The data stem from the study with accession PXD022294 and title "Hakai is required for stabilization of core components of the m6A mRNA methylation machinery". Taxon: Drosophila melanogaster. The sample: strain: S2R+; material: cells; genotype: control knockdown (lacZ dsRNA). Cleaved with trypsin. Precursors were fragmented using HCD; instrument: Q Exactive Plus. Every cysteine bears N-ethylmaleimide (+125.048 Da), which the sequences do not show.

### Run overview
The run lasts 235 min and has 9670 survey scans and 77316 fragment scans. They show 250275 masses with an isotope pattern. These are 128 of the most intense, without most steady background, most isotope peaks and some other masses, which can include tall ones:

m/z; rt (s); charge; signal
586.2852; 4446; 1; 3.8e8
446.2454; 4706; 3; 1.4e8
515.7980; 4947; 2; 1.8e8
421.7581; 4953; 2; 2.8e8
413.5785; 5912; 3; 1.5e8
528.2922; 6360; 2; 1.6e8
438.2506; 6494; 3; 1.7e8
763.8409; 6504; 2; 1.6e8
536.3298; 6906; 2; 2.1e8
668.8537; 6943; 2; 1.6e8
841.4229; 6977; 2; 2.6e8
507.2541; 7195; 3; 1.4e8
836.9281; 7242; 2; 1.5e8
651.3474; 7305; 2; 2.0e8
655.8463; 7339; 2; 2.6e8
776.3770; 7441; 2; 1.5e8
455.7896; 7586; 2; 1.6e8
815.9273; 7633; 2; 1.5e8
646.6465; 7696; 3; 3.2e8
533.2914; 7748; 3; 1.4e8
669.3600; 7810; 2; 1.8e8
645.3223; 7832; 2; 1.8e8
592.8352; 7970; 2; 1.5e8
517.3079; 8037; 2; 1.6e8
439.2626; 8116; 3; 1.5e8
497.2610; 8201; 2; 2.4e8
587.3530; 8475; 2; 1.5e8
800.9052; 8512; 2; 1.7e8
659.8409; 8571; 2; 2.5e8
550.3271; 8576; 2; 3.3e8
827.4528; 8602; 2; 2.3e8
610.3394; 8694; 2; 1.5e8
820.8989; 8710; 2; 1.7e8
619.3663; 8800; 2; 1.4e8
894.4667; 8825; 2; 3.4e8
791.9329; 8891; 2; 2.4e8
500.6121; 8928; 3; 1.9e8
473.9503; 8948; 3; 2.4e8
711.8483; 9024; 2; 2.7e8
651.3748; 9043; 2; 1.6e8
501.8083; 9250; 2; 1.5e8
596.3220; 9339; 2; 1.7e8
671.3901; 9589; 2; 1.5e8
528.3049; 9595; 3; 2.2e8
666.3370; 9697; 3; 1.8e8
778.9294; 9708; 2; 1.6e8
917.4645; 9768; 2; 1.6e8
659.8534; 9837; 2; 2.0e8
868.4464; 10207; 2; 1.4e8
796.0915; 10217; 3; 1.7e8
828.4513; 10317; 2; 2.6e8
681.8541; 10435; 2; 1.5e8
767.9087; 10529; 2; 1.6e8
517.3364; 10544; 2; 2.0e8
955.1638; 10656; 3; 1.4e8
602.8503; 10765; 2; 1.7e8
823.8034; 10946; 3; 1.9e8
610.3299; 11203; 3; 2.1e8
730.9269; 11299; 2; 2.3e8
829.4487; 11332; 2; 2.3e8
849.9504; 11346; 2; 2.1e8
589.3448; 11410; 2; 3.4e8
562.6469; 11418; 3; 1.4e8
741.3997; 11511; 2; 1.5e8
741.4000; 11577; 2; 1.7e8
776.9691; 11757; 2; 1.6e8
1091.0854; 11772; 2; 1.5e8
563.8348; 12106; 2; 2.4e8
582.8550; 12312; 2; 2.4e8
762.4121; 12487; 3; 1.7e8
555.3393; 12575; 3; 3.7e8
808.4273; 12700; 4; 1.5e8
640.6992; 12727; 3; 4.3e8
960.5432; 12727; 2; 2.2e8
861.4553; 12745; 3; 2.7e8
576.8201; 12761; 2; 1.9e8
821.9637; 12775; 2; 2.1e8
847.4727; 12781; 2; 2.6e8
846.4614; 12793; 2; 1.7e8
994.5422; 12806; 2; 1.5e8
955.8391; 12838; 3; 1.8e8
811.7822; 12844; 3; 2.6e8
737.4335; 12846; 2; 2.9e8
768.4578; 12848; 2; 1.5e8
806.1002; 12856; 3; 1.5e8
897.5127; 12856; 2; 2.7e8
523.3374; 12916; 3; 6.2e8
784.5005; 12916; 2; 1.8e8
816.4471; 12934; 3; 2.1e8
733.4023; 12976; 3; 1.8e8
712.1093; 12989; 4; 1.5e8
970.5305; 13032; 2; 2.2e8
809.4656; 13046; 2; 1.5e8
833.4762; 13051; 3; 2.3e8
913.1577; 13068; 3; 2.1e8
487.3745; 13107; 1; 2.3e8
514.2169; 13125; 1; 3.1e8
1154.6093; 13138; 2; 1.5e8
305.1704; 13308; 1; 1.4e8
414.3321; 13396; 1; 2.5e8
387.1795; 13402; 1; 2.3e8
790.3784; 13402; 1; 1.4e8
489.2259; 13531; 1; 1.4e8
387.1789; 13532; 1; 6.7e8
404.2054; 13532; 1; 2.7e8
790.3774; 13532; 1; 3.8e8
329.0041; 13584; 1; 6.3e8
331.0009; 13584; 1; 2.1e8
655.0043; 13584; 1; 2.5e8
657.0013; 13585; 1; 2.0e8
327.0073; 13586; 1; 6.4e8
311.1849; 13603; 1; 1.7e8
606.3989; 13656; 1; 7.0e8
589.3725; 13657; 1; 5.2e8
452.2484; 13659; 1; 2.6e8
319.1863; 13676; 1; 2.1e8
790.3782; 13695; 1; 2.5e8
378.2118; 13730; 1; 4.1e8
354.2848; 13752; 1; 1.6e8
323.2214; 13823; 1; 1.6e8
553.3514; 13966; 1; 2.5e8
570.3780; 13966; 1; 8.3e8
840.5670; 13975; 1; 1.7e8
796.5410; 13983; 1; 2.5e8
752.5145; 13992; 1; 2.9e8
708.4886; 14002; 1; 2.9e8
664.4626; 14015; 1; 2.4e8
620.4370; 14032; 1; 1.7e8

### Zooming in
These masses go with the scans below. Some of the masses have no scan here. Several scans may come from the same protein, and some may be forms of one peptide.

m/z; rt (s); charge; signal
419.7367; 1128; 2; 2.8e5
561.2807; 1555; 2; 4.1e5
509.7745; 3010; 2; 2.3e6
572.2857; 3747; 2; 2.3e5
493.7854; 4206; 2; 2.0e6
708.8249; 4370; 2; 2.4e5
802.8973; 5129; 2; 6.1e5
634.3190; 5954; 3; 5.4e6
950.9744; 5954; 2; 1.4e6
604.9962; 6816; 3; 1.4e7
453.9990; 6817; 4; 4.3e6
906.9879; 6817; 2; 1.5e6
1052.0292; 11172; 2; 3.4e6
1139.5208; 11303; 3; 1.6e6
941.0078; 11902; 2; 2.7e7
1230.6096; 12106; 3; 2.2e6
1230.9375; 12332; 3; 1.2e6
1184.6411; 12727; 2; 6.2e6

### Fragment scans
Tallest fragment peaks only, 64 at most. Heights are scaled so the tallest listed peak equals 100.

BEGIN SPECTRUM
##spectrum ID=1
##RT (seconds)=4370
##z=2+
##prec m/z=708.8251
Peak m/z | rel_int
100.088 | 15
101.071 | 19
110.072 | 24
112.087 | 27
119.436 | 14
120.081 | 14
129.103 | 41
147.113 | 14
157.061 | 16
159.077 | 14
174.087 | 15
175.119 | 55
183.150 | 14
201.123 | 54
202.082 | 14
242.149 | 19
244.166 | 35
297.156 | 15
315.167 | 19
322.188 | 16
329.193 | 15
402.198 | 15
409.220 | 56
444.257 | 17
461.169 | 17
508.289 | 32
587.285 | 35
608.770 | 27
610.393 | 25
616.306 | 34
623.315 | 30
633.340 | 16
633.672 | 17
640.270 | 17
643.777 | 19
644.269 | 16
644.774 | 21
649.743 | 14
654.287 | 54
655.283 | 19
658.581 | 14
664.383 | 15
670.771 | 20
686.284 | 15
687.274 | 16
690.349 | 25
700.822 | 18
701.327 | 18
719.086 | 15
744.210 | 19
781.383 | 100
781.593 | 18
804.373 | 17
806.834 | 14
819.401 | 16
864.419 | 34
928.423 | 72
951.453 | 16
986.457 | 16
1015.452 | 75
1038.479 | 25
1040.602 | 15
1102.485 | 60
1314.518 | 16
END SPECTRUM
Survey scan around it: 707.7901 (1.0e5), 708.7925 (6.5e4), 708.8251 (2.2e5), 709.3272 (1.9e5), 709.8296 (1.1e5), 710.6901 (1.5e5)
Peak assignments: 175.119 -> y(1)+ +R, 322.188 -> y(2)+ +F, 409.220 -> y(3)+ +S, 508.289 -> y(4)+ +V, 623.315 -> y(5)+ +D, 781.383 -> y(7)+ +AS, 928.423 -> y(8)+ +M[+15.9949], 1015.452 -> y(9)+ +S, 1102.485 -> y(10)+ +S, 608.770 -> y(11)++ +N, 201.123 -> b(2)+ +LS, 315.167 -> b(3)+ +N, 402.198 -> b(4)+ +S, 864.419 -> y(8)-CH4SO+, 951.453 -> y(9)-CH4SO+, 1038.479 -> y(10)-CH4SO+, 297.156 -> b(3)-H2O+, 159.077 -> internal AS, 174.087 -> internal SN-CO, 202.082 -> internal SN, 112.087 -> imm. R-NH3, 120.081 -> imm. F
Peptide candidates:
* LSNSSM[+15.9949]ASDVSFR (high)
Source protein: SD05887p (Golgin245, Q8T8Q5)

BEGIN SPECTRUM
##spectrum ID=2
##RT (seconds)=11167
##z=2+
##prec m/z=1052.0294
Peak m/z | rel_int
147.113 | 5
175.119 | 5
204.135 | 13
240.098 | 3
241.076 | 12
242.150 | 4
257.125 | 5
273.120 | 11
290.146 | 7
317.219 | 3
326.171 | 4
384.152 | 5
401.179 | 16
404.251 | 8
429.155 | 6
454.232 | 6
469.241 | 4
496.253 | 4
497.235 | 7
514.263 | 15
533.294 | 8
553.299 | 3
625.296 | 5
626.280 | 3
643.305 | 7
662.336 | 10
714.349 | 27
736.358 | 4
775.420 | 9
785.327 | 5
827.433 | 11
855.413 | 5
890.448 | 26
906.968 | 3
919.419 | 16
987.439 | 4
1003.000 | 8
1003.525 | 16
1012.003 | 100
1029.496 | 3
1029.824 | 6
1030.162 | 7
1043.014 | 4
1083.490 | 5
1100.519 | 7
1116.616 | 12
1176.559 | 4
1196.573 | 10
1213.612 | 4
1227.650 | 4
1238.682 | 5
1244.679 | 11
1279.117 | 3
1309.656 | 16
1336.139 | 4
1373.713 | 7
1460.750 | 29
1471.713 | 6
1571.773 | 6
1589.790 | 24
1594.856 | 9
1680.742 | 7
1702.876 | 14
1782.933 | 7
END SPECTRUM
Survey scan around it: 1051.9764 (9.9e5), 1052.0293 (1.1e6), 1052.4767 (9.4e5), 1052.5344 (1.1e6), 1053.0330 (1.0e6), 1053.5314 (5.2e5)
Peak assignments: 147.113 -> y(1)+ +K, 204.135 -> y(2)+ +G, 317.219 -> y(3)+ +I, 404.251 -> y(4)+ +S, 533.294 -> y(5)+ +E, 662.336 -> y(6)+ +E, 775.420 -> y(7)+ +L, 890.448 -> y(8)+ +D, 1003.525 -> y(9)+ +I, 1116.616 -> y(10)+ +L, 1244.679 -> y(11)+ +Q, 1373.713 -> y(12)+ +E, 1460.750 -> y(13)+ +S, 1589.790 -> y(14)+ +E, 1702.876 -> y(15)+ +L, 273.120 -> b(3)+ +SGQ, 401.179 -> b(4)+ +Q, 514.263 -> b(5)+ +L, 643.305 -> b(6)+ +E, 987.439 -> b(9)+ +SEQ, 1100.519 -> b(10)+ +L, 1213.612 -> b(11)+ +I, 1227.650 -> y(11)-NH3+, 1571.773 -> y(14)-H2O+, 906.968 -> y(16)-H2O++, 384.152 -> b(4)-NH3+, 496.253 -> b(5)-H2O+, 497.235 -> b(5)-NH3+, 625.296 -> b(6)-H2O+, 626.280 -> b(6)-NH3+, 1083.490 -> b(10)-NH3+, 1196.573 -> b(11)-NH3+, 1043.014 -> prec-H2O++, 242.150 -> internal QL, 257.125 -> internal QQ
Peptide candidates:
* SGQQLESEQLIDLEESIGK (high)
Source protein: SD05887p (Golgin245, Q8T8Q5)

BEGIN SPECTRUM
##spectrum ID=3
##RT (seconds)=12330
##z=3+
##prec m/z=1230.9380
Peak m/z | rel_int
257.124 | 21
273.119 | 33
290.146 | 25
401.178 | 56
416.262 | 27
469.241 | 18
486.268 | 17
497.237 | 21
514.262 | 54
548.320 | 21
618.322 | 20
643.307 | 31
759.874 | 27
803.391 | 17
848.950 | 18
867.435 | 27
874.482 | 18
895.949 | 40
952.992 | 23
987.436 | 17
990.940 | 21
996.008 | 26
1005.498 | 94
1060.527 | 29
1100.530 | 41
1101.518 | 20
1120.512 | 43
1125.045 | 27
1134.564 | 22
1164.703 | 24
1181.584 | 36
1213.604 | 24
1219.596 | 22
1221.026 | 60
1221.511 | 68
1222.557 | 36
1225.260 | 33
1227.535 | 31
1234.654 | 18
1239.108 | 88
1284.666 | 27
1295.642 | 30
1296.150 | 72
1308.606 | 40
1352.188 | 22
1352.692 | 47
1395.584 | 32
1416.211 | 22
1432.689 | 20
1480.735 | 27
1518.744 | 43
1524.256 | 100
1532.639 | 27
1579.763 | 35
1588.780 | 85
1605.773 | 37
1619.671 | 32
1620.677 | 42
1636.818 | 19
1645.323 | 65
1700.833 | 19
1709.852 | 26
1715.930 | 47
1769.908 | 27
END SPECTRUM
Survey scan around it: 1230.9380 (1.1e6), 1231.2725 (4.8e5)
Peak assignments: 416.262 -> y(3)+ +LQR, 618.322 -> y(5)+ +SD, 1005.498 -> y(10)+, 1120.512 -> y(11)+ +N[+0.9840], 1308.606 -> y(13)+ +ST, 1518.744 -> y(15)+ +PL, 759.874 -> y(15)++, 1605.773 -> y(16)+ +S, 803.391 -> y(16)++, 867.435 -> y(17)++ +K, 895.949 -> y(18)++ +G, 996.008 -> y(20)++ +SI, 1060.527 -> y(21)++ +E, 1125.045 -> y(22)++ +E, 1181.584 -> y(23)++ +L, 1239.108 -> y(24)++ +D, 1295.642 -> y(25)++ +I, 1352.188 -> y(26)++ +L, 1416.211 -> y(27)++ +Q, 1480.735 -> y(28)++ +E, 1524.256 -> y(29)++ +S, 1588.780 -> y(30)++ +E, 1645.323 -> y(31)++ +L, 273.119 -> b(3)+ +SGQ, 401.178 -> b(4)+ +Q, 514.262 -> b(5)+ +L, 643.307 -> b(6)+ +E, 987.436 -> b(9)+ +SEQ, 1100.530 -> b(10)+ +L, 1213.604 -> b(11)+ +I, 1579.763 -> y(30)-H2O++, 1636.818 -> y(31)-NH3++, 1700.833 -> y(32)-NH3++, 497.237 -> b(5)-NH3+, 486.268 -> a(5)+, 257.124 -> internal QQ, 1296.150 -> y(25)++ isotope, 1352.692 -> y(26)++ isotope
Peptide candidates:
* SGQQLESEQLIDLEESIGKSPLSTN[+0.9840]GSSGVSDLQR selected as M+1 (fairly high)
Source protein: SD05887p (Golgin245, Q8T8Q5)

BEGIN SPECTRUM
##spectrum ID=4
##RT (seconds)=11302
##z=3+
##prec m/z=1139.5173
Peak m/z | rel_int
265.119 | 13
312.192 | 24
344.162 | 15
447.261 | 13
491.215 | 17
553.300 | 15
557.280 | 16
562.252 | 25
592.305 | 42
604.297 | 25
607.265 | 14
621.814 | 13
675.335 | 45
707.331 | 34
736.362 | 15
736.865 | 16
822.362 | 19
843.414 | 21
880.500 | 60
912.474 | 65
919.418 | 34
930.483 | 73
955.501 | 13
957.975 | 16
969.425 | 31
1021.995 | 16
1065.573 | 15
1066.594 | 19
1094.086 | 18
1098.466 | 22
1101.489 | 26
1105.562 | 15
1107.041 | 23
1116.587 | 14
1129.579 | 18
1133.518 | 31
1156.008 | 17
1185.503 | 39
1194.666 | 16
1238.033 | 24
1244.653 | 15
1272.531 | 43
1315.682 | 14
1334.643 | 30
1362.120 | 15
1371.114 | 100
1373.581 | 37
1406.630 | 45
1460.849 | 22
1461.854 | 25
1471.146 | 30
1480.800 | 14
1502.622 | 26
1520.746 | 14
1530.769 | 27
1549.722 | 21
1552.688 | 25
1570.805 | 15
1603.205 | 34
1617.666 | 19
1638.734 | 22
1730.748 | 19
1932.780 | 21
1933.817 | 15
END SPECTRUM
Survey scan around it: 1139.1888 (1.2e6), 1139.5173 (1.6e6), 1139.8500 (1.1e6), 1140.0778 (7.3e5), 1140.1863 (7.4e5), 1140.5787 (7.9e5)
Peak assignments: 592.305 -> y(6)+, 707.331 -> y(7)+ +D, 822.362 -> y(8)+ +D, 969.425 -> y(9)+ +F, 1098.466 -> y(10)+ +E, 1185.503 -> y(11)+ +S, 1272.531 -> y(12)+ +S, 1373.581 -> y(13)+ +T, 1502.622 -> y(14)+ +E, 1617.666 -> y(15)+ +D, 1730.748 -> y(16)+ +L, 1932.780 -> y(18)+ +SD, 1156.008 -> y(21)++ +HLQ, 1371.114 -> y(25)++, 1406.630 -> y(26)++ +A, 1471.146 -> y(27)++ +E, 1552.688 -> y(28)++ +Y, 1603.205 -> y(29)++ +T, 1101.489 -> y(30)+++ +P, 312.192 -> b(3)+ +LPT, 604.297 -> b(5)+ +YE, 675.335 -> b(6)+ +A, 843.414 -> b(8)+ +PA, 1105.562 -> b(10)+ +VY, 621.814 -> b(11)++ +H, 1570.805 -> b(14)+ +LQS, 1021.995 -> b(18)++, 1362.120 -> y(25)-H2O++, 1107.041 -> b(20)-H2O++, 1133.518 -> prec-NH3+++, 265.119 -> internal TY, 491.215 -> internal PTYE, 562.252 -> internal PTYEA
Peptide candidates:
* LPTYEAPAVYHLQSDLDETSSEFDDSASTAR selected as M+1 (high)
Source protein: SD05887p (Golgin245, Q8T8Q5)

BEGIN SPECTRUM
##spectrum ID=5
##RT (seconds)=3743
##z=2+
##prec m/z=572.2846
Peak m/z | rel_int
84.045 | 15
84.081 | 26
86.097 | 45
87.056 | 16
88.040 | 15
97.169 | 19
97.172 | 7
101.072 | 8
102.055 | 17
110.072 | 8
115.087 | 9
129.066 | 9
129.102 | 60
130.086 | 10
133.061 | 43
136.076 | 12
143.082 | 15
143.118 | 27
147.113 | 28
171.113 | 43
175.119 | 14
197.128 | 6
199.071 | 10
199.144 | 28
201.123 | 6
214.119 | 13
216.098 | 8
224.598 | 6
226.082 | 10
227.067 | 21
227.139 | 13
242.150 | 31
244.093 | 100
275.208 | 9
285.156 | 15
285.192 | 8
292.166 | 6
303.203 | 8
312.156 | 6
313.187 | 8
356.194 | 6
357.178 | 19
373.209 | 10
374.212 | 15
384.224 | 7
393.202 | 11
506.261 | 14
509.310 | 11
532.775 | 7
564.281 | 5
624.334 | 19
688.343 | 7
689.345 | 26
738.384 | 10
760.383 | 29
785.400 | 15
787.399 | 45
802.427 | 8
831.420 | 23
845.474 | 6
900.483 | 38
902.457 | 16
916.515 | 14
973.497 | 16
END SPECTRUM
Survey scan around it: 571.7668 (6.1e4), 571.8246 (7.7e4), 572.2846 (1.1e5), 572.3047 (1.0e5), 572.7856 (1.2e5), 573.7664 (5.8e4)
Peak assignments: 147.113 -> y(1)+ +K, 275.208 -> y(2)+ +K, 509.310 -> y(4)+ +AY, 624.334 -> y(5)+ +D, 787.399 -> y(6)+ +Y, 900.483 -> y(7)+ +L, 244.093 -> b(2)+ +DQ, 357.178 -> b(3)+ +L, 129.102 -> y(1)-H2O+, 130.086 -> y(1)-NH3+, 506.261 -> y(8)-NH3++, 226.082 -> b(2)-H2O+, 227.067 -> b(2)-NH3+, 88.040 -> a(1)+, 216.098 -> a(2)+, 84.045 -> imm. Q-NH3, 84.081 -> imm. K-NH3, 86.097 -> imm. L/I, 101.072 -> imm. Q, 136.076 -> imm. Y
Peptide candidates:
* DQLYDAYKK (fairly high)
Source protein: SD05887p (Golgin245, Q8T8Q5)
Probably co-isolated: VAAAAAADAEVGK (2+), giving 171.113 -> b(2)+, 242.150 -> b(3)+, 303.203 -> y(3)+, 313.187 -> b(4)+, 384.224 -> b(5)+, 689.345 -> y(7)+, 760.383 -> y(8)+, 831.420 -> y(9)+, 902.457 -> y(10)+, 973.497 -> y(11)+

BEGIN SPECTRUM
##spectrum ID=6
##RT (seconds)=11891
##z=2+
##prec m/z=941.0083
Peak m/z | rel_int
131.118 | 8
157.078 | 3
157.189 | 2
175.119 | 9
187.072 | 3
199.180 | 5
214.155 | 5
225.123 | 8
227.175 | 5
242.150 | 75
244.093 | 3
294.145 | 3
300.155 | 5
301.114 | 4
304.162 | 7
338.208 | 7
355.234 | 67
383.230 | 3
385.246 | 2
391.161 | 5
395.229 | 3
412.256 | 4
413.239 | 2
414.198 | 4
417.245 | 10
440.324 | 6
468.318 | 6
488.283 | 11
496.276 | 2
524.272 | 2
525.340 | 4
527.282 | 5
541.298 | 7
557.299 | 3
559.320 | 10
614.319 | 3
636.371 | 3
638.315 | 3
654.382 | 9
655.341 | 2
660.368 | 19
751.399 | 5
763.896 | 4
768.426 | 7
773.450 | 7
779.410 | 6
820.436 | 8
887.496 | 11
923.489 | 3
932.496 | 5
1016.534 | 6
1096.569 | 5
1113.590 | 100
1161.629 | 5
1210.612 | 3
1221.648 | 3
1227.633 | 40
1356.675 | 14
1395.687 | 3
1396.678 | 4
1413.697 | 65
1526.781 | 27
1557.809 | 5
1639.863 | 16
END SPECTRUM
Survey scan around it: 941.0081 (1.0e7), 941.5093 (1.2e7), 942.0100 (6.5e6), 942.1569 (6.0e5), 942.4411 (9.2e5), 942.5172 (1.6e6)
Peak assignments: 175.119 -> y(1)+ +R, 304.162 -> y(2)+ +E, 417.245 -> y(3)+ +L, 488.283 -> y(4)+ +A, 559.320 -> y(5)+ +A, 660.368 -> y(6)+ +T, 773.450 -> y(7)+ +I, 887.496 -> y(8)+ +N, 1016.534 -> y(9)+ +E, 1113.590 -> y(10)+ +P, 557.299 -> y(10)++, 1227.633 -> y(11)+ +N, 614.319 -> y(11)++, 1356.675 -> y(12)+ +E, 1413.697 -> y(13)+ +G, 1526.781 -> y(14)+ +L, 763.896 -> y(14)++, 1639.863 -> y(15)+ +L, 820.436 -> y(15)++, 242.150 -> b(2)+ +LQ, 355.234 -> b(3)+ +L, 468.318 -> b(4)+ +L, 525.340 -> b(5)+ +G, 654.382 -> b(6)+ +E, 768.426 -> b(7)+ +N, 1221.648 -> b(11)+, 1096.569 -> y(10)-NH3+, 1210.612 -> y(11)-NH3+, 1395.687 -> y(13)-H2O+, 1396.678 -> y(13)-NH3+, 225.123 -> b(2)-NH3+, 338.208 -> b(3)-NH3+, 636.371 -> b(6)-H2O+, 751.399 -> b(7)-NH3+, 214.155 -> a(2)+, 440.324 -> a(4)+, 932.496 -> prec-NH3++, 187.072 -> internal GE, 199.180 -> internal LL-CO, 227.175 -> internal LL, 244.093 -> internal EN, 300.155 -> internal LGE, 301.114 -> internal GEN, 412.256 -> internal QLLG, 413.239 -> internal LLGE, 414.198 -> internal LGEN
Peptide candidates:
* LQLLGENPENITAALER (high)
Source protein: SD05887p (Golgin245, Q8T8Q5)

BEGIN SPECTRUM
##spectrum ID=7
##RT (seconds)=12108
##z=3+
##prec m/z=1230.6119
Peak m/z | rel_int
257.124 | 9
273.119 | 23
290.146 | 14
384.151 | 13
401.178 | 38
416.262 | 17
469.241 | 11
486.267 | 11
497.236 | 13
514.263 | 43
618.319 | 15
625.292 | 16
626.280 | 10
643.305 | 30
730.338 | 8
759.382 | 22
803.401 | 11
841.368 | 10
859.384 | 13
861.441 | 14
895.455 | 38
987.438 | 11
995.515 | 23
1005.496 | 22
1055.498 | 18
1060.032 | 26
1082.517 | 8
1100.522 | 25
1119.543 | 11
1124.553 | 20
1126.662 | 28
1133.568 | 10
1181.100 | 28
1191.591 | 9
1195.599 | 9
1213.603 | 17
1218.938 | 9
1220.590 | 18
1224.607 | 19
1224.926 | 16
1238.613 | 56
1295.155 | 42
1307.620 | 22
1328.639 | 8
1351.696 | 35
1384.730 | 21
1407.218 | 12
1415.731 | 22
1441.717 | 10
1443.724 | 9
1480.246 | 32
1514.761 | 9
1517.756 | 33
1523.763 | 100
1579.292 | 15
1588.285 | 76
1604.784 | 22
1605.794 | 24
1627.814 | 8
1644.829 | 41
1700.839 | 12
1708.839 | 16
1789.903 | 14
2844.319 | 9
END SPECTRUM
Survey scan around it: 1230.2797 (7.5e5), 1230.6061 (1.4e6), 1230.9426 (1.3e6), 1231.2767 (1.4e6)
Peak assignments: 416.262 -> y(3)+ +LQR, 618.319 -> y(5)+ +SD, 861.441 -> y(8)+ +SGV, 1005.496 -> y(10)+ +GS, 1119.543 -> y(11)+ +N, 1220.590 -> y(12)+ +T, 1307.620 -> y(13)+ +S, 1517.756 -> y(15)+ +PL, 759.382 -> y(15)++, 1604.784 -> y(16)+ +S, 1789.903 -> y(18)+ +GK, 895.455 -> y(18)++, 995.515 -> y(20)++ +SI, 1060.032 -> y(21)++ +E, 1124.553 -> y(22)++ +E, 1181.100 -> y(23)++ +L, 1238.613 -> y(24)++ +D, 1295.155 -> y(25)++ +I, 1351.696 -> y(26)++ +L, 1415.731 -> y(27)++ +Q, 1480.246 -> y(28)++ +E, 1523.763 -> y(29)++ +S, 1588.285 -> y(30)++ +E, 1644.829 -> y(31)++ +L, 273.119 -> b(3)+ +SGQ, 401.178 -> b(4)+ +Q, 514.263 -> b(5)+ +L, 643.305 -> b(6)+ +E, 730.338 -> b(7)+ +S, 859.384 -> b(8)+ +E, 987.438 -> b(9)+ +Q, 1100.522 -> b(10)+ +L, 1213.603 -> b(11)+ +I, 1328.639 -> b(12)+ +D, 1441.717 -> b(13)+ +L, 1407.218 -> y(27)-NH3++, 1514.761 -> y(29)-H2O++, 1579.292 -> y(30)-H2O++, 384.151 -> b(4)-NH3+, 497.236 -> b(5)-NH3+, 625.292 -> b(6)-H2O+, 626.280 -> b(6)-NH3+, 841.368 -> b(8)-H2O+, 1082.517 -> b(10)-H2O+, 1195.599 -> b(11)-H2O+, 486.267 -> a(5)+, 1224.607 -> prec-NH3+++, 257.124 -> internal QQ, 1605.794 -> y(16)+ isotope
Peptide candidates:
* SGQQLESEQLIDLEESIGKSPLSTNGSSGVSDLQR selected as M+1 (high)
Source protein: SD05887p (Golgin245, Q8T8Q5)

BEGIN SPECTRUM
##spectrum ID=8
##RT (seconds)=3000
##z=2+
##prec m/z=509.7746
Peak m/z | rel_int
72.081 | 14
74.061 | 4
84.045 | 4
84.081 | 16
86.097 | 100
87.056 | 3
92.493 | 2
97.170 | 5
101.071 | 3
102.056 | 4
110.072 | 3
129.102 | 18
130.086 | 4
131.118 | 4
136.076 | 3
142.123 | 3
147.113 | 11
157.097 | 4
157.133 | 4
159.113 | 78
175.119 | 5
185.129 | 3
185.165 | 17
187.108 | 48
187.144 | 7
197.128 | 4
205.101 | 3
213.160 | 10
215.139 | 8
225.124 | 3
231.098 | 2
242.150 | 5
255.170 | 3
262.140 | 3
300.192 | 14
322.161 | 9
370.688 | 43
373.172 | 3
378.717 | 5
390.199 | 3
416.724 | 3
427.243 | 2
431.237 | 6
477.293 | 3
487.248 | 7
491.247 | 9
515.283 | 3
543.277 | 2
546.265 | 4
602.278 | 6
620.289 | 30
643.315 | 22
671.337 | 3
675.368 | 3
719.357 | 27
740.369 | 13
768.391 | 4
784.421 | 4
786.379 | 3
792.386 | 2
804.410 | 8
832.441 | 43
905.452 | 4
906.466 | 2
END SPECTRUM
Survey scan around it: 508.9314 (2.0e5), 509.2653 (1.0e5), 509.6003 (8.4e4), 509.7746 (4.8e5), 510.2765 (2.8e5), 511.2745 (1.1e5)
Peak assignments: 147.113 -> y(1)+ +K, 262.140 -> y(2)+ +D, 390.199 -> y(3)+ +Q, 491.247 -> y(4)+ +T, 620.289 -> y(5)+ +E, 719.357 -> y(6)+ +V, 832.441 -> y(7)+ +L, 416.724 -> y(7)++, 187.108 -> b(2)+ +SV, 300.192 -> b(3)+ +L, 129.102 -> y(1)-H2O+, 130.086 -> y(1)-NH3+, 373.172 -> y(3)-NH3+, 602.278 -> y(5)-H2O+, 159.113 -> a(2)+, 185.165 -> internal VL-CO, 213.160 -> internal VL, 231.098 -> internal ET, 72.081 -> imm. V, 74.061 -> imm. T, 84.045 -> imm. E-H2O, 84.081 -> imm. K-NH3, 86.097 -> imm. L/I, 101.071 -> imm. Q, 102.056 -> imm. E
Peptide candidates:
* SVLVETQDK (high)
Source protein: SD05887p (Golgin245, Q8T8Q5)

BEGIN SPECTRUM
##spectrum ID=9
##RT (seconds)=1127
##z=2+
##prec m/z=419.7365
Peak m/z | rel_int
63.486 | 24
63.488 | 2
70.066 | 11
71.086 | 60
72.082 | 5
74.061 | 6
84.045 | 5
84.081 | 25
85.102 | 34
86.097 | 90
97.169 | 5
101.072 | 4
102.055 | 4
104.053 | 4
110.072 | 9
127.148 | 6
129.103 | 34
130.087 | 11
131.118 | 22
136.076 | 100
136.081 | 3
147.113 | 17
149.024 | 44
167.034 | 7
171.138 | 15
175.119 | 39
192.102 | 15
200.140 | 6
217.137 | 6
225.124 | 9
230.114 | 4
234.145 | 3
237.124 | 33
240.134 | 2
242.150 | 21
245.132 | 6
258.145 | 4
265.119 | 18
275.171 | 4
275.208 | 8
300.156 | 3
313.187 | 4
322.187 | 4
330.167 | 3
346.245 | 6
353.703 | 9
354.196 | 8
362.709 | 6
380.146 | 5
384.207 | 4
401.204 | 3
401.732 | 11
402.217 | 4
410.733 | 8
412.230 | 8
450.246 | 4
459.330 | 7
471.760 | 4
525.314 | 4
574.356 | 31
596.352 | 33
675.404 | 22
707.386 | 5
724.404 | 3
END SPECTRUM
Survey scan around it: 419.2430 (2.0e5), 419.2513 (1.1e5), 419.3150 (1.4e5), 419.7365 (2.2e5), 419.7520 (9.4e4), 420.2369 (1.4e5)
Peak assignments: 147.113 -> y(1)+ +K, 275.208 -> y(2)+ +K, 346.245 -> y(3)+ +A, 459.330 -> y(4)+ +L, 574.356 -> y(5)+ +D, 675.404 -> y(6)+ +T, 265.119 -> b(2)+ +YT, 380.146 -> b(3)+ +D, 129.103 -> y(1)-H2O+, 130.087 -> y(1)-NH3+, 237.124 -> a(2)+, 410.733 -> prec-H2O++, 300.156 -> internal DLA, 330.167 -> internal TDL, 401.204 -> internal TDLA, 74.061 -> imm. T, 84.081 -> imm. K-NH3, 86.097 -> imm. L/I, 136.076 -> imm. Y
Peptide candidates:
* YTDLAKK (high)
Source protein: SD05887p (Golgin245, Q8T8Q5)

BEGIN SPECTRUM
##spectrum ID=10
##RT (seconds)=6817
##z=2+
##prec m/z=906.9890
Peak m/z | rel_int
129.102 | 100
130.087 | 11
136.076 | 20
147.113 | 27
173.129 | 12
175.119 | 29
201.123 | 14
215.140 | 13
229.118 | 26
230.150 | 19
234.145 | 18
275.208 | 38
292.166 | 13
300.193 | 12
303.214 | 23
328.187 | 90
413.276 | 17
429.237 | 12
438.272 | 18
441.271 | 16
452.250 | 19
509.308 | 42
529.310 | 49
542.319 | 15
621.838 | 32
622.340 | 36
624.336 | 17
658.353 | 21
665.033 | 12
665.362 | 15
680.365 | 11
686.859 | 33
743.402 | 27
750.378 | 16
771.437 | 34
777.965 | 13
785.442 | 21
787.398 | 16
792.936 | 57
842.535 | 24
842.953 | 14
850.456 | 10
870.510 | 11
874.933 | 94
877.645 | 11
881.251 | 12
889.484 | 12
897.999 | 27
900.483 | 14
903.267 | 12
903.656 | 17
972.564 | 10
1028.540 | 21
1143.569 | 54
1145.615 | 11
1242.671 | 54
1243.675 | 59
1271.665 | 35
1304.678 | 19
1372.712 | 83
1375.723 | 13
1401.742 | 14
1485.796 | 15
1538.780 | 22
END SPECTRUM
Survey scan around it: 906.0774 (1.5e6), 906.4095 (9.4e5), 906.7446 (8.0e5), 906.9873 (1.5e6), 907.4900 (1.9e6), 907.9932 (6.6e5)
Compared with scan 5, the neutral mass is about 669.41 Da heavier. The peaks in common include that scan's y(1)+, y(2)+, y(4)+, y(5)+, y(6)+ and y(7)+.
Peak assignments: 147.113 -> y(1)+ +K, 275.208 -> y(2)+ +K, 438.272 -> y(3)+ +Y, 509.308 -> y(4)+ +A, 624.336 -> y(5)+ +D, 787.398 -> y(6)+ +Y, 900.483 -> y(7)+ +L, 1028.540 -> y(8)+ +Q, 1143.569 -> y(9)+ +D, 1271.665 -> y(10)+ +K, 1372.712 -> y(11)+ +T, 686.859 -> y(11)++, 1485.796 -> y(12)+ +I, 743.402 -> y(12)++, 792.936 -> y(13)++ +V, 850.456 -> y(14)++ +D, 229.118 -> b(2)+ +LD, 328.187 -> b(3)+ +V, 441.271 -> b(4)+ +I, 542.319 -> b(5)+ +T, 785.442 -> b(7)+ +KD, 1304.678 -> b(11)+, 1375.723 -> b(12)+ +A, 1538.780 -> b(13)+ +Y, 129.102 -> y(1)-H2O+, 130.087 -> y(1)-NH3+, 201.123 -> a(2)+, 300.193 -> a(3)+, 413.276 -> a(4)+, 215.140 -> internal IT, 230.150 -> internal TK, 292.166 -> internal YK, 429.237 -> internal DVIT, 136.076 -> imm. Y
Peptide candidates:
* LDVITKDQLYDAYKK (high)
Source protein: SD05887p (Golgin245, Q8T8Q5)

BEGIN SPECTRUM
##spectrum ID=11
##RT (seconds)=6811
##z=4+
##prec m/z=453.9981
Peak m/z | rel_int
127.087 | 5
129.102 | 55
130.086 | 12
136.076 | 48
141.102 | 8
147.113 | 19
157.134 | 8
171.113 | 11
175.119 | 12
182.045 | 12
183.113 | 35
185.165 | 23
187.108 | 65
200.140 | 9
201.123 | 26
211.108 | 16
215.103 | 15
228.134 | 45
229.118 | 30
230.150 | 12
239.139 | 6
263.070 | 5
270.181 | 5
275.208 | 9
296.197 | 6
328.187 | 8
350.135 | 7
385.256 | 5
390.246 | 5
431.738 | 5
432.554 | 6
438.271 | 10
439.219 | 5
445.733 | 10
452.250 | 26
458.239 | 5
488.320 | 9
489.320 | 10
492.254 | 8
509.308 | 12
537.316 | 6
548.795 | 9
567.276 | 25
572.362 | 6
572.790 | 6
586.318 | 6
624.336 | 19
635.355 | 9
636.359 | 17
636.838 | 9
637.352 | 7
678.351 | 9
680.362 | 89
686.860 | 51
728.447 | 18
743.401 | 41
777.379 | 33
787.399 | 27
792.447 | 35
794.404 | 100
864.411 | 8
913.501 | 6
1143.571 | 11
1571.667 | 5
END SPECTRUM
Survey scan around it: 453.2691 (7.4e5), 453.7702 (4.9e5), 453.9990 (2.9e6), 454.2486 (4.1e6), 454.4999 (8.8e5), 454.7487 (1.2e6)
Same neutral mass as scan 10, at another charge and at about the same time. Shared peaks include scan 10's y(2)+, y(3)+, y(4)+, y(5)+, y(6)+, y(9)+, y(11)++ and y(12)++.
Peak assignments: 147.113 -> y(1)+ +K, 275.208 -> y(2)+ +K, 438.271 -> y(3)+ +Y, 509.308 -> y(4)+ +A, 624.336 -> y(5)+ +D, 787.399 -> y(6)+ +Y, 1143.571 -> y(9)+ +DQL, 686.860 -> y(11)++ +TK, 458.239 -> y(11)+++, 743.401 -> y(12)++ +I, 229.118 -> b(2)+ +LD, 328.187 -> b(3)+ +V, 913.501 -> b(8)+, 129.102 -> y(1)-H2O+, 130.086 -> y(1)-NH3+, 678.351 -> y(11)-NH3++, 211.108 -> b(2)-H2O+, 586.318 -> b(10)-H2O++, 201.123 -> a(2)+, 350.135 -> internal YDA, 136.076 -> imm. Y
Peptide candidates:
* LDVITKDQLYDAYKK (high)
Source protein: SD05887p (Golgin245, Q8T8Q5)

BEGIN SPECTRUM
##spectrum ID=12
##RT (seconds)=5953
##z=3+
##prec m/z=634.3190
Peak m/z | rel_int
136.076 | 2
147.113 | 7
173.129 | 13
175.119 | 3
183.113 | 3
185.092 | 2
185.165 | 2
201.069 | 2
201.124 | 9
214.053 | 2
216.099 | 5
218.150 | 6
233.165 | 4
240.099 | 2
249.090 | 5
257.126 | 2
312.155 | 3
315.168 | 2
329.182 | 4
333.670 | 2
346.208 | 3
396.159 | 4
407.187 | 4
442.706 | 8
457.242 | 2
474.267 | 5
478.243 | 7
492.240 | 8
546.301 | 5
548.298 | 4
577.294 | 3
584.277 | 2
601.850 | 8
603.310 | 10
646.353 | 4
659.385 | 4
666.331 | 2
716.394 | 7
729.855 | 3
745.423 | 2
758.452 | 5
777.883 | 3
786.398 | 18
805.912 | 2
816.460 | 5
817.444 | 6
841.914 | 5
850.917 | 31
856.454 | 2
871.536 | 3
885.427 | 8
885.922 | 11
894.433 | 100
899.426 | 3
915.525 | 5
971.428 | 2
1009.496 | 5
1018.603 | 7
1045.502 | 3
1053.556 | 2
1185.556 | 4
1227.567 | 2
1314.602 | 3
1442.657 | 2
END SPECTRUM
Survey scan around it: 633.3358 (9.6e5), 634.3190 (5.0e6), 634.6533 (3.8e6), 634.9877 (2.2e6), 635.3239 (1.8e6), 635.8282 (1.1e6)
Peak assignments: 147.113 -> y(1)+ +K, 218.150 -> y(2)+ +A, 346.208 -> y(3)+ +Q, 474.267 -> y(4)+ +Q, 603.310 -> y(5)+ +E, 716.394 -> y(6)+ +L, 817.444 -> y(7)+ +T, 1045.502 -> y(8)+ +C, 729.855 -> y(11)++ +REQ, 786.398 -> y(12)++ +L, 850.917 -> y(13)++ +E, 894.433 -> y(14)++ +S, 201.124 -> b(2)+ +IS, 856.454 -> b(7)+, 1185.556 -> b(9)+ +CT, 329.182 -> y(3)-NH3+, 457.242 -> y(4)-NH3+, 777.883 -> y(12)-NH3++, 841.914 -> y(13)-H2O++, 885.427 -> y(14)-H2O++, 885.922 -> y(14)-NH3++, 183.113 -> b(2)-H2O+, 312.155 -> b(3)-H2O+, 584.277 -> b(9)-H2O++, 173.129 -> a(2)+, 257.126 -> internal QQ
Peptide candidates:
* ISELREQCTLEQQAK (high)
Source protein: SD05887p (Golgin245, Q8T8Q5)

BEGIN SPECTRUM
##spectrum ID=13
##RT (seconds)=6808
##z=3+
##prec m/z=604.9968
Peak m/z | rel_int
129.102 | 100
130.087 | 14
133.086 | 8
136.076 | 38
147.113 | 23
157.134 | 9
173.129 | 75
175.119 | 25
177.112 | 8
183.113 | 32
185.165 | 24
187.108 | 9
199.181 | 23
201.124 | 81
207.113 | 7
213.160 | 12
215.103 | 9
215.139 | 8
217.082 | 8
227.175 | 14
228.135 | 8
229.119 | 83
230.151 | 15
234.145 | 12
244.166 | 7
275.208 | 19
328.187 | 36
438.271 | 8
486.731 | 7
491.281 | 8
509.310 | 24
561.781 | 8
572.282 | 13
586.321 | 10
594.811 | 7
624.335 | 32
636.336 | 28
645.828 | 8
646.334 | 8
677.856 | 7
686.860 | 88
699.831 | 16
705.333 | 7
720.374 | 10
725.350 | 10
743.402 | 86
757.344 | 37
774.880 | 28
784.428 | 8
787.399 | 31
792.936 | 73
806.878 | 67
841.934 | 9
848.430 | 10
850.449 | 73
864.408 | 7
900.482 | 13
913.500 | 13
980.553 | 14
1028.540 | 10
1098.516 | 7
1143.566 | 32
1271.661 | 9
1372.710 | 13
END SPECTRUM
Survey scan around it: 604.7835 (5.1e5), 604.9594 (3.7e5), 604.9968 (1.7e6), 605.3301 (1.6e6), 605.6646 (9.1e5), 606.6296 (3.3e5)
Same neutral mass as scan 10, in a different charge state and at about the same time. Recurring here: scan 10's y(8)+, y(9)+, y(10)+, y(11)+, y(11)++, y(12)++, y(13)++ and y(14)++.
Peak assignments: 147.113 -> y(1)+ +K, 275.208 -> y(2)+ +K, 438.271 -> y(3)+ +Y, 509.310 -> y(4)+ +A, 624.335 -> y(5)+ +D, 787.399 -> y(6)+ +Y, 900.482 -> y(7)+ +L, 1028.540 -> y(8)+ +Q, 1143.566 -> y(9)+ +D, 572.282 -> y(9)++, 1271.661 -> y(10)+ +K, 636.336 -> y(10)++, 1372.710 -> y(11)+ +T, 686.860 -> y(11)++, 743.402 -> y(12)++ +I, 792.936 -> y(13)++ +V, 850.449 -> y(14)++ +D, 229.119 -> b(2)+ +LD, 328.187 -> b(3)+ +V, 913.500 -> b(8)+, 129.102 -> y(1)-H2O+, 130.087 -> y(1)-NH3+, 677.856 -> y(11)-H2O++, 784.428 -> y(13)-NH3++, 841.934 -> y(14)-NH3++, 586.321 -> b(10)-H2O++, 201.124 -> a(2)+, 185.165 -> internal VI-CO, 187.108 -> internal DV-CO, 213.160 -> internal VI, 215.103 -> internal DV, 215.139 -> internal IT, 230.151 -> internal TK, 136.076 -> imm. Y
Peptide candidates:
* LDVITKDQLYDAYKK (high)
Source protein: SD05887p (Golgin245, Q8T8Q5)

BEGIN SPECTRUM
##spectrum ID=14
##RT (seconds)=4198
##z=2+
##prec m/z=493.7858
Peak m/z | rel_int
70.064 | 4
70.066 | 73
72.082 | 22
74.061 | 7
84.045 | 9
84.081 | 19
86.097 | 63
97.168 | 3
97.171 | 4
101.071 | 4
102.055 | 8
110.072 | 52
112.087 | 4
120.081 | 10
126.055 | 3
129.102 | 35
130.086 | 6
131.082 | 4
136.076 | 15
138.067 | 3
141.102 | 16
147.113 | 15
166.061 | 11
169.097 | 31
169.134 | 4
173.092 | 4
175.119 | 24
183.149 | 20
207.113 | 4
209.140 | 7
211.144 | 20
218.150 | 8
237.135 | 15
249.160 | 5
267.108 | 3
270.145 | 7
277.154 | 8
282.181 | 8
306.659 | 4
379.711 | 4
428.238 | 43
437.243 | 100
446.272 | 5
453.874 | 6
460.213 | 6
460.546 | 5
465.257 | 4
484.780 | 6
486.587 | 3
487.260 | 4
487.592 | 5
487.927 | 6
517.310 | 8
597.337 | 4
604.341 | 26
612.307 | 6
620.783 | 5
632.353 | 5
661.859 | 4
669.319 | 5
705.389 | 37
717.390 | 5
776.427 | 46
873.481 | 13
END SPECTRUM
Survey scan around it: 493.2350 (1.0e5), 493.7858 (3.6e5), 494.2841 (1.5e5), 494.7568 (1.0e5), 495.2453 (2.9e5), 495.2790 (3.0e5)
Peak assignments: 175.119 -> y(1)+ +R, 446.272 -> y(4)+ +SAL, 517.310 -> y(5)+ +A, 604.341 -> y(6)+ +S, 705.389 -> y(7)+ +T, 776.427 -> y(8)+ +A, 873.481 -> y(9)+ +P, 437.243 -> y(9)++, 211.144 -> b(2)+ +LP, 282.181 -> b(3)+ +A, 379.711 -> y(8)-H2O++, 428.238 -> y(9)-H2O++, 183.149 -> a(2)+, 484.780 -> prec-H2O++, 141.102 -> internal PA-CO, 169.097 -> internal PA, 173.092 -> internal AT, 270.145 -> internal PAT, 70.066 -> imm. P, 74.061 -> imm. T, 86.097 -> imm. L/I, 112.087 -> imm. R-NH3
Peptide candidates:
* LPATSASALR (high)
Source protein: SD05887p (Golgin245, Q8T8Q5)

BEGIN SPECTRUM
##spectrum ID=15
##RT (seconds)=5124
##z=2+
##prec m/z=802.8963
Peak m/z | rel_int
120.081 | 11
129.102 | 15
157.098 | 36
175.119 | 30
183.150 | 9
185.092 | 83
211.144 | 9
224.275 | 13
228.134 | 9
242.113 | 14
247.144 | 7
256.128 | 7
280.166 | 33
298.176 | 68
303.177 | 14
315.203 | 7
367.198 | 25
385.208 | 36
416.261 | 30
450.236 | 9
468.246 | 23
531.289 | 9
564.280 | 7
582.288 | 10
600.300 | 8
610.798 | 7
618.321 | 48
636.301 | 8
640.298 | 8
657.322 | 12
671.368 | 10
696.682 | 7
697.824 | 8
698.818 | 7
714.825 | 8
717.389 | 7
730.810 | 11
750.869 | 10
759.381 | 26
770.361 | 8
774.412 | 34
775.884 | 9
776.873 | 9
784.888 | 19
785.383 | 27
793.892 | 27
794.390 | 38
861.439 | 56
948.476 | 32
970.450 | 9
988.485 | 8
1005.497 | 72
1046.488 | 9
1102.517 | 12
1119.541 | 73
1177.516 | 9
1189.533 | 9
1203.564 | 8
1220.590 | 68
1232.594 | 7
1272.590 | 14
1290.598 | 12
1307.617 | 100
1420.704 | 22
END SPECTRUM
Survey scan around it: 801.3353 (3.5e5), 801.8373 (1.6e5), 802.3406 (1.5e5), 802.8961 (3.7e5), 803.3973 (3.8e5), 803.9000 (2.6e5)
Peak assignments: 175.119 -> y(1)+ +R, 303.177 -> y(2)+ +Q, 416.261 -> y(3)+ +L, 531.289 -> y(4)+ +D, 618.321 -> y(5)+ +S, 717.389 -> y(6)+ +V, 774.412 -> y(7)+ +G, 861.439 -> y(8)+ +S, 948.476 -> y(9)+ +S, 1005.497 -> y(10)+ +G, 1119.541 -> y(11)+ +N, 1220.590 -> y(12)+ +T, 610.798 -> y(12)++, 1307.617 -> y(13)+ +S, 1420.704 -> y(14)+ +L, 759.381 -> y(15)++ +P, 185.092 -> b(2)+ +SP, 298.176 -> b(3)+ +L, 385.208 -> b(4)+ +S, 600.300 -> b(6)+ +TN, 657.322 -> b(7)+ +G, 1189.533 -> b(13)+, 1102.517 -> y(11)-NH3+, 1203.564 -> y(12)-NH3+, 1290.598 -> y(13)-NH3+, 750.869 -> y(15)-NH3++, 280.166 -> b(3)-H2O+, 367.198 -> b(4)-H2O+, 468.246 -> b(5)-H2O+, 582.288 -> b(6)-H2O+, 640.298 -> b(7)-NH3+, 970.450 -> b(11)-NH3+, 157.098 -> a(2)+, 793.892 -> prec-H2O++, 794.390 -> prec-NH3++, 183.150 -> internal PL-CO, 211.144 -> internal PL
Peptide candidates:
* SPLSTNGSSGVSDLQR (high)
Source protein: SD05887p (Golgin245, Q8T8Q5)

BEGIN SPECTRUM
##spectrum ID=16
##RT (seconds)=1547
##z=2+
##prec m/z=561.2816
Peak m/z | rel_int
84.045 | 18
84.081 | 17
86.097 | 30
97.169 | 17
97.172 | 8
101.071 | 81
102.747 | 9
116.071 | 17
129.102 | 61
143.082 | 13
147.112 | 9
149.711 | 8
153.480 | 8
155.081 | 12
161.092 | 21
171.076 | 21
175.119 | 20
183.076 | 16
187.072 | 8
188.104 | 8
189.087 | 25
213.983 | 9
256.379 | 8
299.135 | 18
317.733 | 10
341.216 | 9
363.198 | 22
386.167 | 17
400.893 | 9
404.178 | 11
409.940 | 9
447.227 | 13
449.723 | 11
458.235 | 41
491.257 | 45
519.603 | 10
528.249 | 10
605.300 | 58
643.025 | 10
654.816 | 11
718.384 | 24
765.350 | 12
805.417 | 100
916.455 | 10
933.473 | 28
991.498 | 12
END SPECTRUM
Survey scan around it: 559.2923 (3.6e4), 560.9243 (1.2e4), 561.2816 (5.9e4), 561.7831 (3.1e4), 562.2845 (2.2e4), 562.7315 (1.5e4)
Peak assignments: 175.119 -> y(1)+ +R, 363.198 -> y(3)+ +TS, 491.257 -> y(5)+ +GA, 605.300 -> y(6)+ +N, 718.384 -> y(7)+ +L, 805.417 -> y(8)+ +S, 933.473 -> y(9)+ +Q, 189.087 -> b(2)+ +ST, 404.178 -> b(4)+ +QS, 916.455 -> y(9)-NH3+, 458.235 -> y(9)-H2O++, 171.076 -> b(2)-H2O+, 299.135 -> b(3)-H2O+, 386.167 -> b(4)-H2O+, 161.092 -> a(2)+, 84.045 -> imm. Q-NH3, 86.097 -> imm. L/I, 101.071 -> imm. Q
Peptide candidates:
* STQSLNGATSR (high)
Source protein: SD05887p (Golgin245, Q8T8Q5)

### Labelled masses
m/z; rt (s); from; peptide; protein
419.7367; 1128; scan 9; YTDLAKK; Golgin245
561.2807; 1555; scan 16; STQSLNGATSR; Golgin245
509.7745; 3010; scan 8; SVLVETQDK; Golgin245
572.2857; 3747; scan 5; DQLYDAYKK; Golgin245
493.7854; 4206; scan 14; LPATSASALR; Golgin245
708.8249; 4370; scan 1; LSNSSM[+15.9949]ASDVSFR; Golgin245
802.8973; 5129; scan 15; SPLSTNGSSGVSDLQR; Golgin245
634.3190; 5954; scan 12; ISELREQCTLEQQAK; Golgin245
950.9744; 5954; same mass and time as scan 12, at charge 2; ISELREQCTLEQQAK; Golgin245
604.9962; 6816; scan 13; LDVITKDQLYDAYKK; Golgin245
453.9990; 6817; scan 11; LDVITKDQLYDAYKK; Golgin245
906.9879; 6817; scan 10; LDVITKDQLYDAYKK; Golgin245
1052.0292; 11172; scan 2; SGQQLESEQLIDLEESIGK; Golgin245
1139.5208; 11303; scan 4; LPTYEAPAVYHLQSDLDETSSEFDDSASTAR selected as M+1; Golgin245
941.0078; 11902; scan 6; LQLLGENPENITAALER; Golgin245
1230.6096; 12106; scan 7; SGQQLESEQLIDLEESIGKSPLSTNGSSGVSDLQR selected as M+1; Golgin245
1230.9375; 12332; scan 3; SGQQLESEQLIDLEESIGKSPLSTN[+0.9840]GSSGVSDLQR selected as M+1; Golgin245
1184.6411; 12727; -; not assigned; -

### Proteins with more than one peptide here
- Scans 1, 2, 3, 4, 5, 6, 7, 8, 9, 10, 11, 12, 13, 14, 15 and 16: 13 peptides of SD05887p (Golgin245, Q8T8Q5). These scans cover residues 70-79, 82-92, 96-154, 166-172, 185-193, 198-212 and 237-288 of its 1489 residues.